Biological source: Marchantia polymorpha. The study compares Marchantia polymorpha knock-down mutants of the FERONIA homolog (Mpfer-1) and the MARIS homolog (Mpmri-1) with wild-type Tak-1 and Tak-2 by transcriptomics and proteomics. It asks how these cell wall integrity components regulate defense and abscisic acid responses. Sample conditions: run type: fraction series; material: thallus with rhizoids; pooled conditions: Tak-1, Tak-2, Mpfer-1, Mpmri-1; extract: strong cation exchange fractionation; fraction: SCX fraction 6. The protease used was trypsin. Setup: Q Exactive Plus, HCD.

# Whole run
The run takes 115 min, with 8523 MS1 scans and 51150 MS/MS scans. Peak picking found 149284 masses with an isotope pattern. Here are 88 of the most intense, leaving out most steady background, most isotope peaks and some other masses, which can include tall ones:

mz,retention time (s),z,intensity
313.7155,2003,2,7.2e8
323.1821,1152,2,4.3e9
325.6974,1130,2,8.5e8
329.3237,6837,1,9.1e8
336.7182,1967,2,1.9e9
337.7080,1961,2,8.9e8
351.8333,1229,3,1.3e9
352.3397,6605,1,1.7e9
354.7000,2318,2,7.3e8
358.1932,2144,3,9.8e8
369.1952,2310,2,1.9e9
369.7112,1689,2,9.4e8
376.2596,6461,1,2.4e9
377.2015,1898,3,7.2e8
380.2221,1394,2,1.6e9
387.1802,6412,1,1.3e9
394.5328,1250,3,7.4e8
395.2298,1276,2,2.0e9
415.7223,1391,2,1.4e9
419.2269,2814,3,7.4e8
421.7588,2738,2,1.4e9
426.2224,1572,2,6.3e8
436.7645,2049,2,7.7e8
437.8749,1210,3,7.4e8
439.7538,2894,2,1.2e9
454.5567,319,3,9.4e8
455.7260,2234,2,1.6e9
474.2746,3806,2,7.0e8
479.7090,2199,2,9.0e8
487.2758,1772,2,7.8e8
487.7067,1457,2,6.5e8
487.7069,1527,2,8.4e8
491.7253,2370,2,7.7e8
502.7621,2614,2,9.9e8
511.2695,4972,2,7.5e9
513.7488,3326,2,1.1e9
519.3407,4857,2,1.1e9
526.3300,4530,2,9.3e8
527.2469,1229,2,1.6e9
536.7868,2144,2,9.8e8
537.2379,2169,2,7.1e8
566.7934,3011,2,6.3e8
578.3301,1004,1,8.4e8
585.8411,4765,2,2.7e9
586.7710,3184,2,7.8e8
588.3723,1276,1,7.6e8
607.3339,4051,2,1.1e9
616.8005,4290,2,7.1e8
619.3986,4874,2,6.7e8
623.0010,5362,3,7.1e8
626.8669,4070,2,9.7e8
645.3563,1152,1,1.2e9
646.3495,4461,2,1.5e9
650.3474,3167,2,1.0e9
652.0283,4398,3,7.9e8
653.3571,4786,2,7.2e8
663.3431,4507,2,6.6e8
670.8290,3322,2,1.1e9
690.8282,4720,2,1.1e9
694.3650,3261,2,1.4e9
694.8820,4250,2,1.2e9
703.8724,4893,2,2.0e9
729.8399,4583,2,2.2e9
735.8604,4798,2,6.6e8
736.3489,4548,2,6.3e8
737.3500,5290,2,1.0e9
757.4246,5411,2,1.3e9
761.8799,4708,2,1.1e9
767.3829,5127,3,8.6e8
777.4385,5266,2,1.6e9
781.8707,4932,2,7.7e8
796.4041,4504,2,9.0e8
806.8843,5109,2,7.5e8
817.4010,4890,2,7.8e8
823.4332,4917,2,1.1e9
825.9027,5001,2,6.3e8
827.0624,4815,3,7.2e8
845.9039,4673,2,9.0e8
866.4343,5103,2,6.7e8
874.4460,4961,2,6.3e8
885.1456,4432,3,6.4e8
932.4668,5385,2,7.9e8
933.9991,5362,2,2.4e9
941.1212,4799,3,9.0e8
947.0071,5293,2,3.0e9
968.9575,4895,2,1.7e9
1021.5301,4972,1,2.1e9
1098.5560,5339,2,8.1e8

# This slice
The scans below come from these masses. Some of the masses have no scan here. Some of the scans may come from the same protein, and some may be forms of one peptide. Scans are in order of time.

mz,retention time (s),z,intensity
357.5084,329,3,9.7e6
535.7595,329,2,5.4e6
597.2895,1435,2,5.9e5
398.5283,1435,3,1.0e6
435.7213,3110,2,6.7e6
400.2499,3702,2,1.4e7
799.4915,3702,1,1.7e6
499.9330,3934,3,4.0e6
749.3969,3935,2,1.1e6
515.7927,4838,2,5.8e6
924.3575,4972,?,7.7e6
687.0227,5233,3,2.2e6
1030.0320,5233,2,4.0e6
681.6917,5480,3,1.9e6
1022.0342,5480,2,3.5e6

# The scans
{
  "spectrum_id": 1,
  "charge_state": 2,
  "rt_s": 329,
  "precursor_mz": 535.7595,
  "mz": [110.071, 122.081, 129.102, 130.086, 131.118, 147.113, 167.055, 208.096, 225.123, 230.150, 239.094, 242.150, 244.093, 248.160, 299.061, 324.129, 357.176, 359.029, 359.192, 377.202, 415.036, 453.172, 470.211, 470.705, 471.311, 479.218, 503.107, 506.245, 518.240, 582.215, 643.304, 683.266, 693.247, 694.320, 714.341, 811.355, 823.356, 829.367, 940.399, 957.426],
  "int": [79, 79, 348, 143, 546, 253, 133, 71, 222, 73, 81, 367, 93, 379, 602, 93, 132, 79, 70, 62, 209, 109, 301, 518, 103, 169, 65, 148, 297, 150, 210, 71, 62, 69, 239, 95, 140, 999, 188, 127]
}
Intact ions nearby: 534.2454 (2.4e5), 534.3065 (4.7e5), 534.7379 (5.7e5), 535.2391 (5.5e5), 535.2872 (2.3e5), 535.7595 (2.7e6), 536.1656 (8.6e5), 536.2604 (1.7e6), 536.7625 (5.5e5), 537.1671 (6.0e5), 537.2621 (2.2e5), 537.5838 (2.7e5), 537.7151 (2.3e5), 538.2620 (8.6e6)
Proposed peptide: LQDAHEETK
Reliability: high, 99%
Lower-ranked matches: none found
Annotation: 110.07 [imm. H] | 129.10 [y1-H2O] | 130.09 [y1-NH3] | 147.11 [y1] | 225.12 [b2-NH3] | 230.15 [y2-H2O] | 242.15 [b2] | 244.09 [int(QD)] | 248.16 [y2] | 324.13 [int(DAH)] | 357.18 [b3] | 359.19 [y3-H2O] | 377.20 [y3] | 453.17 [int(DAHE)] | 470.21 [y8-H2O 2+] | 470.71 [y8-NH3 2+] | 479.22 [y8 2+] | 506.25 [y4] | 643.30 [y5] | 694.32 [b6] | 714.34 [y6] | 811.36 [y7-H2O] | 823.36 [b7] | 829.37 [y7] | 940.40 [y8-NH3] | 957.43 [y8]

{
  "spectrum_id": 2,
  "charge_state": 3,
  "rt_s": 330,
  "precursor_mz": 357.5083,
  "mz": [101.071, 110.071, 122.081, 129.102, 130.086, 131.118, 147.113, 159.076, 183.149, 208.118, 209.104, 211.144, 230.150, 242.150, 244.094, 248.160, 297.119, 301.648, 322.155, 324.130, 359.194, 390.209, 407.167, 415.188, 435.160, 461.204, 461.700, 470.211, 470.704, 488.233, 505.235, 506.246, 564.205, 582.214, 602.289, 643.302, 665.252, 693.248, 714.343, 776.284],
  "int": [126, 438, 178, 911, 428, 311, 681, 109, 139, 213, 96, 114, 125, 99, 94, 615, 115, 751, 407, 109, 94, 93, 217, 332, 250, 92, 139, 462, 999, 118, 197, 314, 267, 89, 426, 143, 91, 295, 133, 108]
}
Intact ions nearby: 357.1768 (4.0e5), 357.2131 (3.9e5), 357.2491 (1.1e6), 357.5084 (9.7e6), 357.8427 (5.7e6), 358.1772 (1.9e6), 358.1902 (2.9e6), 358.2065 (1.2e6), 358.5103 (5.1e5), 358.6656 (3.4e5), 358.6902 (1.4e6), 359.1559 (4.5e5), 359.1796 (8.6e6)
Same neutral mass as scan 1, in a different charge state and at about the same time. Shared peaks include that scan's b2, y1, y2, y4, y5 and y6.
Proposed peptide: LQDAHEETK
Reliability: high, 99%
Lower-ranked matches: none found
Annotation: 101.07 [imm. Q] | 110.07 [imm. H] | 129.10 [y1-H2O] | 130.09 [y1-NH3] | 147.11 [y1] | 209.10 [int(AH)] | 230.15 [y2-H2O] | 242.15 [b2] | 244.09 [int(QD)] | 248.16 [y2] | 322.16 [y5 2+] | 324.13 [int(DAH)] | 359.19 [y3-H2O] | 415.19 [y7 2+] | 470.21 [y8-H2O 2+] | 470.70 [y8-NH3 2+] | 488.23 [y4-H2O] | 506.25 [y4] | 643.30 [y5] | 714.34 [y6]

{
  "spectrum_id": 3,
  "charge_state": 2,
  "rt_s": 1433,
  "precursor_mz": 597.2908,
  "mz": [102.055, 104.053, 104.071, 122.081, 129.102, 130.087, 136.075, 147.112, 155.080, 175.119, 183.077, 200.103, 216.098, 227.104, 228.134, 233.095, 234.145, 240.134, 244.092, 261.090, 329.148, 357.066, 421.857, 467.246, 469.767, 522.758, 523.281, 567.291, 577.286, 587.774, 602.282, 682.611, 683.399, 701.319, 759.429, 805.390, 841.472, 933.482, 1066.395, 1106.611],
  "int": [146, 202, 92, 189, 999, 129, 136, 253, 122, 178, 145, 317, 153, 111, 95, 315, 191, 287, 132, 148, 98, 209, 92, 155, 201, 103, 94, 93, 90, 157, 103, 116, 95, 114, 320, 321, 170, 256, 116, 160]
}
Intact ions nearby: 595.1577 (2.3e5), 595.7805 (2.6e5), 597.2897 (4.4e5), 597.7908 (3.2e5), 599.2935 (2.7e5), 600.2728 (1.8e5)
Proposed peptide: MEKDIDEVSK
Reliability: high, 99%
Lower-ranked matches: none found
Annotation: 102.06 [imm. E] | 104.05 [imm. M] | 129.10 [y1-H2O] | 130.09 [y1-NH3] | 147.11 [y1] | 233.10 [a2] | 234.15 [y2] | 261.09 [b2] | 467.25 [y8 2+] | 522.76 [y9-H2O 2+] | 577.29 [y5] | 805.39 [y7] | 933.48 [y8]

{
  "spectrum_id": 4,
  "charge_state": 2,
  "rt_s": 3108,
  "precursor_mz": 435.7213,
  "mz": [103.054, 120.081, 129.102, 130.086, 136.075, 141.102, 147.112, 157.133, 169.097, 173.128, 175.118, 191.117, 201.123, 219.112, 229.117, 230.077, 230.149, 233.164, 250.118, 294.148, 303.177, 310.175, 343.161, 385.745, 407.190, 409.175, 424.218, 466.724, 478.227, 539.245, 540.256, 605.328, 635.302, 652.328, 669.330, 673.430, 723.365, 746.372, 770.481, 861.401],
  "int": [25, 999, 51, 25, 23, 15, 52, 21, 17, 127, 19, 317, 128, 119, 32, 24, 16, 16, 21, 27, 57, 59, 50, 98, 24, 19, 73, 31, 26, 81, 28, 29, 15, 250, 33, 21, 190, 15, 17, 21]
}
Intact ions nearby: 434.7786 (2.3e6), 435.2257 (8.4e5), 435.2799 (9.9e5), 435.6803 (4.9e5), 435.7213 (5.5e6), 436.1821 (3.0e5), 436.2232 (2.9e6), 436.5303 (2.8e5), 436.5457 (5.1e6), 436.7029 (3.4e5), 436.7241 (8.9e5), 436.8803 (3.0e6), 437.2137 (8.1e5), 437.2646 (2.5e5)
Proposed peptide: FALDNYK
Reliability: high, 99%
Lower-ranked matches: none found
Annotation: 120.08 [imm. F] | 129.10 [y1-H2O] | 130.09 [y1-NH3] | 136.08 [imm. Y] | 147.11 [y1] | 191.12 [a2] | 201.12 [int(LD-CO)] | 219.11 [b2] | 229.12 [int(LD)] | 230.08 [int(DN)] | 310.18 [y2] | 343.16 [int(LDN)] | 407.19 [y3-NH3] | 424.22 [y3] | 539.25 [y4] | 635.30 [y5-NH3] | 652.33 [y5] | 723.37 [y6]

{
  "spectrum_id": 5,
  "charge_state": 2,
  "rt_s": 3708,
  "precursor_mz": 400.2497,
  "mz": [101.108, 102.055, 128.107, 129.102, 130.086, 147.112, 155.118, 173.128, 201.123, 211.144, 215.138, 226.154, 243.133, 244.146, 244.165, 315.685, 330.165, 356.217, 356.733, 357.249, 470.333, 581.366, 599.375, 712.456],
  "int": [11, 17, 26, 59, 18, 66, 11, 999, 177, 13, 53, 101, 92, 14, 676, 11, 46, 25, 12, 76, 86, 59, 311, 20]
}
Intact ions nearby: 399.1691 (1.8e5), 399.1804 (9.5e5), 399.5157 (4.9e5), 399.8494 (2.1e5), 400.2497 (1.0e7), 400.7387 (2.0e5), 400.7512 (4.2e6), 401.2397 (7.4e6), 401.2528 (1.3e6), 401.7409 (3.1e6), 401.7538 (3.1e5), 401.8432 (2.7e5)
Proposed peptide: SLELLPK
Reliability: high, 99%
Lower-ranked matches: none found
Annotation: 101.11 [imm. K] | 102.06 [imm. E] | 129.10 [y1-H2O] | 130.09 [y1-NH3] | 147.11 [y1] | 173.13 [a2] | 201.12 [b2] | 211.14 [int(LP)] | 215.14 [int(LE-CO)] | 226.15 [y2-H2O] | 243.13 [int(LE)] | 244.17 [y2] | 330.17 [b3] | 356.22 [int(LEL)] | 356.73 [y6 2+] | 357.25 [y3] | 470.33 [y4] | 581.37 [y5-H2O] | 599.38 [y5] | 712.46 [y6]

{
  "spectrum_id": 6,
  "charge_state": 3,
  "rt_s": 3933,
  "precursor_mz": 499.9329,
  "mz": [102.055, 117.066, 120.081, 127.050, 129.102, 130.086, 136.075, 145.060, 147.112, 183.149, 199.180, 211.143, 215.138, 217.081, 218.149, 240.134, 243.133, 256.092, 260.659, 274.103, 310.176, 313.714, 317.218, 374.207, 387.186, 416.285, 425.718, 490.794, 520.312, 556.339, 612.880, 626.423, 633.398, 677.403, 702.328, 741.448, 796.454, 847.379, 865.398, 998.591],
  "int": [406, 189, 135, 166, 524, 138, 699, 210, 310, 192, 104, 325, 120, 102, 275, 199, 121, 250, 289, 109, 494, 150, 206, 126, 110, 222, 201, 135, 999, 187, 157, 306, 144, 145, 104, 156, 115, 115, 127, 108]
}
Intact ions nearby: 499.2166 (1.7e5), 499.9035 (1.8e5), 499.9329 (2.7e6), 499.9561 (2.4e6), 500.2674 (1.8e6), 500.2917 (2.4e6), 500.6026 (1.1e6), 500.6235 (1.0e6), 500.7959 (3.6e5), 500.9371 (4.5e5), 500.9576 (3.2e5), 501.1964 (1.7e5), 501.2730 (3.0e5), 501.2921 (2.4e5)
Proposed peptide: EKVESEYLPLYK
Reliability: fairly high, 90%
Lower-ranked matches: none found
Annotation: 102.06 [a1] | 129.10 [y1-H2O] | 130.09 [y1-NH3] | 136.08 [imm. Y] | 147.11 [y1] | 183.15 [int(LP-CO)] | 211.14 [int(LP)] | 217.08 [int(ES)] | 240.13 [b2-H2O] | 260.66 [y4 2+] | 310.18 [y2] | 374.21 [int(YLP)] | 520.31 [y4] | 633.40 [y5] | 702.33 [b6] | 796.45 [y6] | 847.38 [b7-H2O] | 865.40 [b7]
Likely co-fragmented peptide: GSELIEKDPLVVAK, 3+, precursor 499.96. Ions: 145.06 [b2] | 218.15 [y2] | 274.10 [b3] | 317.22 [y3] | 387.19 [b4] | 416.29 [y4] | 626.42 [y6] | 741.45 [y7] | 998.59 [y9]

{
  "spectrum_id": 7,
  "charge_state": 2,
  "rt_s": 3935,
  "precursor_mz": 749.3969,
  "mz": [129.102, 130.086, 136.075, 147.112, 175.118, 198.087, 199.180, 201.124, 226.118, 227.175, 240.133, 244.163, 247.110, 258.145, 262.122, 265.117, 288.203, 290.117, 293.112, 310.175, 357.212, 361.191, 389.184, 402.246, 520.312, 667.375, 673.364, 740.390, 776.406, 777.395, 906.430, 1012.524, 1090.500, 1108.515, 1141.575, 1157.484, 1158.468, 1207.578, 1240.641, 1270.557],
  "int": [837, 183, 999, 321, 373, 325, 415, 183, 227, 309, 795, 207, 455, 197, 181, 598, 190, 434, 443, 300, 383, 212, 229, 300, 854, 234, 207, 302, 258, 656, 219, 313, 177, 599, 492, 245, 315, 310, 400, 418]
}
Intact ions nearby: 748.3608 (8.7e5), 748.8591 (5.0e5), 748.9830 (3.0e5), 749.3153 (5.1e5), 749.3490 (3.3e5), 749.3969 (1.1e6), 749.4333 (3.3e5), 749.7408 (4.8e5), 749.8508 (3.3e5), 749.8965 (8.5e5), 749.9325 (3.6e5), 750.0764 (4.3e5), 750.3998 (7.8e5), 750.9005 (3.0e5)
Same neutral mass as scan 6, at another charge and at about the same time. The peaks in common include that scan's y1, y2 and y4.
Proposed peptide: EKVESEYLPLYK
Reliability: high, 99%
Lower-ranked matches: none found
Annotation: 129.10 [y1-H2O] | 130.09 [y1-NH3] | 136.08 [imm. Y] | 147.11 [y1] | 240.13 [b2-H2O] | 258.15 [b2] | 310.18 [y2] | 357.21 [b3] | 520.31 [y4] | 740.39 [p-H2O 2+] | 1012.52 [y8] | 1141.58 [y9] | 1240.64 [y10]

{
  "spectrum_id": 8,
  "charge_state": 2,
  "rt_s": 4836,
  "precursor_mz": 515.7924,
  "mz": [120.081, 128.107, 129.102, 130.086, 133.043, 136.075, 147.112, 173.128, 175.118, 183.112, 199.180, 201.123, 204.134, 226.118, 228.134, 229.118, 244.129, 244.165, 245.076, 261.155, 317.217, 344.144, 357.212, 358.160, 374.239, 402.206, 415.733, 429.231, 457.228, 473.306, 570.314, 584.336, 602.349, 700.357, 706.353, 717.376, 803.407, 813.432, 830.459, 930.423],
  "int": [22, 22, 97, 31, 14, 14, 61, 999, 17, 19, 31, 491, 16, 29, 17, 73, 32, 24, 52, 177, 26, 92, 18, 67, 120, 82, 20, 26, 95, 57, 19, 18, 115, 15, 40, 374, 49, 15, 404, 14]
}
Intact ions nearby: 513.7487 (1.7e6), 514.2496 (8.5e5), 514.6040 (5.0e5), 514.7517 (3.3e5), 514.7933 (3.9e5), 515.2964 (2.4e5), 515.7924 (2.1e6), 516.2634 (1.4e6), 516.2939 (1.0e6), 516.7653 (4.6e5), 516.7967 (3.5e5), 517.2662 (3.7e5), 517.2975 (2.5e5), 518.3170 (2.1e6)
Proposed peptide: SLIDEVLNK
Reliability: high, 99%
Lower-ranked matches: none found
Annotation: 129.10 [y1-H2O] | 130.09 [y1-NH3] | 147.11 [y1] | 173.13 [a2] | 183.11 [b2-H2O] | 201.12 [b2] | 228.13 [int(LN)] | 229.12 [int(ID)] | 244.13 [y2-NH3] | 245.08 [int(DE)] | 261.16 [y2] | 344.14 [int(DEV)] | 357.21 [y3-NH3] | 358.16 [int(IDE)] | 374.24 [y3] | 415.73 [y7 2+] | 429.23 [b4] | 457.23 [int(IDEV)] | 473.31 [y4] | 584.34 [y5-H2O] | 602.35 [y5] | 717.38 [y6] | 813.43 [y7-NH3] | 830.46 [y7]

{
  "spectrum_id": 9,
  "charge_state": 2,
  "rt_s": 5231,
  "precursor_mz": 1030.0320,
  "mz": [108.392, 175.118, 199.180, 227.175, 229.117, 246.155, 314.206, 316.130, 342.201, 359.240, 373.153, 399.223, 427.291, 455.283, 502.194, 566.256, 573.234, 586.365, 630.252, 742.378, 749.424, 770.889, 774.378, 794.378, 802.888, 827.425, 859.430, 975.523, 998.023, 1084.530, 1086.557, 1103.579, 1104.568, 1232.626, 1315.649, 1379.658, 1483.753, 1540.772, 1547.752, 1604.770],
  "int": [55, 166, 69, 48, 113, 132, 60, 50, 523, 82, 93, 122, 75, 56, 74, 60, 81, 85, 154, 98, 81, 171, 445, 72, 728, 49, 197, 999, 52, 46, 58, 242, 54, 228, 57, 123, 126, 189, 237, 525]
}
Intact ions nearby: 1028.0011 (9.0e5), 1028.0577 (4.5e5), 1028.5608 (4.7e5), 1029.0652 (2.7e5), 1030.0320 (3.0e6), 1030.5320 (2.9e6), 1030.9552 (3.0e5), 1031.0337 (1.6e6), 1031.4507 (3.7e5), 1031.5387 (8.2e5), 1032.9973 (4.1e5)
Proposed peptide: LDLIGPAM(+15.99)EQPEYNLLAR
Reliability: high, 99%
Lower-ranked matches: none found
Annotation: 175.12 [y1] | 199.18 [int(LI-CO)] | 227.18 [int(LI)] | 229.12 [b2] | 246.16 [y2] | 314.21 [a3] | 316.13 [int(PAM(+15.99))] | 342.20 [b3] | 359.24 [y3] | 373.15 [int(GPAM(+15.99))] | 399.22 [int(DLIG)] | 427.29 [a4] | 455.28 [b4] | 502.19 [int(M(+15.99)EQP)] | 573.23 [int(PAM(+15.99)EQ)] | 586.37 [y5] | 742.38 [y13-CH4SO 2+] | 749.42 [y6] | 770.89 [y14-CH4SO 2+] | 774.38 [y13 2+] | 794.38 [y14-NH3 2+] | 802.89 [y14 2+] | 827.43 [b8] | 859.43 [y15 2+] | 975.52 [y8] | 998.02 [p-CH4SO 2+] | 1084.53 [b10] | 1086.56 [y9-NH3] | 1103.58 [y9] | 1232.63 [y10] | 1379.66 [y11] | 1483.75 [y13-CH4SO] | 1540.77 [y14-CH4SO] | 1547.75 [y13] | 1604.77 [y14]

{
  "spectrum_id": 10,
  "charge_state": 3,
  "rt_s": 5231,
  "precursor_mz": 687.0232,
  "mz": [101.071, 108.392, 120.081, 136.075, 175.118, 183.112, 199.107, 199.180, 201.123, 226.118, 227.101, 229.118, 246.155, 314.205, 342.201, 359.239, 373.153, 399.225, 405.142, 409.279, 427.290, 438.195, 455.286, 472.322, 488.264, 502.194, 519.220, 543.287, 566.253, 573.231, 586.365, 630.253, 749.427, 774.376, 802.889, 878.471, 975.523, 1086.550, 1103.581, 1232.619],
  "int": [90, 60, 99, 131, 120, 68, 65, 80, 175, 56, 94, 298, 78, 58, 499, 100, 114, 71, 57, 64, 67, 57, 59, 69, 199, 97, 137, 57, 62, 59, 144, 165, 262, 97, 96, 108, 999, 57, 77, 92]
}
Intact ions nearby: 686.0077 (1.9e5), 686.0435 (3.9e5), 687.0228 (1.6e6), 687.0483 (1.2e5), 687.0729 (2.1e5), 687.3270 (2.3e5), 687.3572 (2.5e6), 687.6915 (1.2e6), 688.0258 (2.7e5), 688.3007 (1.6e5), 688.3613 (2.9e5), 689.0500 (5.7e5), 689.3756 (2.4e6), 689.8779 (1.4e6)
Same neutral mass as scan 9, in a different charge state and at about the same time. Shared peaks include scan 9's y3, y5, y6, y8, y9, y10, y13 2+ and y14 2+.
Proposed peptide: LDLIGPAM(+15.99)EQPEYNLLAR
Reliability: high, 99%
Lower-ranked matches: none found
Annotation: 101.07 [imm. Q] | 136.08 [imm. Y] | 175.12 [y1] | 199.11 [int(PE-CO)] | 201.12 [a2] | 226.12 [int(QP)] | 227.10 [int(PE)] | 229.12 [b2] | 246.16 [y2] | 314.21 [a3] | 342.20 [b3] | 359.24 [y3] | 373.15 [int(GPAM(+15.99))] | 399.23 [int(DLIG)] | 405.14 [int(M(+15.99)EQ)] | 427.29 [a4] | 455.29 [b4] | 472.32 [y4] | 488.26 [y8 2+] | 502.19 [int(M(+15.99)EQP)] | 543.29 [y9-H2O 2+] | 573.23 [int(PAM(+15.99)EQ)] | 586.37 [y5] | 749.43 [y6] | 774.38 [y13 2+] | 802.89 [y14 2+] | 878.47 [y7] | 975.52 [y8] | 1086.55 [y9-NH3] | 1103.58 [y9] | 1232.62 [y10]

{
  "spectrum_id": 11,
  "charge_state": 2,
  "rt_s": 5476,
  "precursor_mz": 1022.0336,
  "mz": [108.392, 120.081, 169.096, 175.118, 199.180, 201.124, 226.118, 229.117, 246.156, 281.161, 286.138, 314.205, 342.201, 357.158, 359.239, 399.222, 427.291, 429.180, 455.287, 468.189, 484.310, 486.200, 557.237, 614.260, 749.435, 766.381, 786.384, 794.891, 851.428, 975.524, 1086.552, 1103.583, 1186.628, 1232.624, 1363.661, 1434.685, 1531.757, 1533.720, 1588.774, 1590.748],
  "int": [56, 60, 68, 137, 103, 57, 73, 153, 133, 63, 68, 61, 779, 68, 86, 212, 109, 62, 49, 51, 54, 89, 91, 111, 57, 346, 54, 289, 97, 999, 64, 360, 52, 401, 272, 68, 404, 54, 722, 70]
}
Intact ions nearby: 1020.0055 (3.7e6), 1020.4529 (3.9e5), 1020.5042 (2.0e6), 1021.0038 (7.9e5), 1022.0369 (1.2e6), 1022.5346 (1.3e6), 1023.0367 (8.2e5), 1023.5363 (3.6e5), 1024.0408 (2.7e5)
Against scan 10, the neutral mass is about 16.00 Da lighter. Shared peaks include scan 10's b4, y1, y2, y3, y6, y8, y9 and y10. Shifted by that mass, divided by the ion's charge: that scan's y13 2+ to 766.38, y14 2+ to 794.89.
Proposed peptide: LDLIGPAMEQPEYNLLAR
Reliability: high, 99%
Lower-ranked matches: none found
Annotation: 169.10 [int(PA)] | 175.12 [y1] | 201.12 [a2] | 226.12 [int(QP)] | 229.12 [b2] | 246.16 [y2] | 314.21 [a3] | 342.20 [b3] | 357.16 [int(GPAM)] | 359.24 [y3] | 399.22 [int(DLIG)] | 427.29 [a4] | 429.18 [int(PAME)] | 455.29 [b4] | 486.20 [int(MEQP)] | 557.24 [int(PAMEQ)] | 749.44 [y6] | 766.38 [y13 2+] | 786.38 [y14-NH3 2+] | 794.89 [y14 2+] | 851.43 [y15 2+] | 975.52 [y8] | 1086.55 [y9-NH3] | 1103.58 [y9] | 1232.62 [y10] | 1363.66 [y11] | 1531.76 [y13] | 1588.77 [y14]

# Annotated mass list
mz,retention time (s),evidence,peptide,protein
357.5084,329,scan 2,LQDAHEETK,t-SNARE coiled-coil homology domain-containing protein (A0AAF6BZ30)
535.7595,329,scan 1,LQDAHEETK,t-SNARE coiled-coil homology domain-containing protein (A0AAF6BZ30)
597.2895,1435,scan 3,MEKDIDEVSK,t-SNARE coiled-coil homology domain-containing protein (A0AAF6BZ30)
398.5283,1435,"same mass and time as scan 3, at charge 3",MEKDIDEVSK,t-SNARE coiled-coil homology domain-containing protein (A0AAF6BZ30)
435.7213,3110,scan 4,FALDNYK,Probable voltage-gated potassium channel subunit beta (A0A176VXZ8)
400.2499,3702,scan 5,SLELLPK,Probable voltage-gated potassium channel subunit beta (A0A176VXZ8)
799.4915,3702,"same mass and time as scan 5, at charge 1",SLELLPK,Probable voltage-gated potassium channel subunit beta (A0A176VXZ8)
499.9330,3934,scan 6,EKVESEYLPLYK,Probable voltage-gated potassium channel subunit beta (A0A176VXZ8)
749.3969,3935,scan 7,EKVESEYLPLYK,Probable voltage-gated potassium channel subunit beta (A0A176VXZ8)
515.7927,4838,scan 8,SLIDEVLNK,Probable voltage-gated potassium channel subunit beta (A0A176VXZ8)
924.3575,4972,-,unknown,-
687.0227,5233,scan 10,LDLIGPAM(+15.99)EQPEYNLLAR,Probable voltage-gated potassium channel subunit beta (A0A176VXZ8)
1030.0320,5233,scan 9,LDLIGPAM(+15.99)EQPEYNLLAR,Probable voltage-gated potassium channel subunit beta (A0A176VXZ8)
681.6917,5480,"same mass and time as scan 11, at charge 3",LDLIGPAMEQPEYNLLAR,Probable voltage-gated potassium channel subunit beta (A0A176VXZ8)
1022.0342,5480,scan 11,LDLIGPAMEQPEYNLLAR,Probable voltage-gated potassium channel subunit beta (A0A176VXZ8)

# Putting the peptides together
- Scans 1, 2 and 3: 2 peptides of t-SNARE coiled-coil homology domain-containing protein (Mp_7g13190, A0AAF6BZ30). These scans cover residues 71-79 and 94-103 of its 317 residues.
- Scans 4, 5, 6, 7, 8, 9, 10 and 11: 5 peptides of Probable voltage-gated potassium channel subunit beta (AXG93_4102s1030, A0A176VXZ8). These scans cover residues 171-200, 232-238, 244-252 and 300-306 of its 330 residues.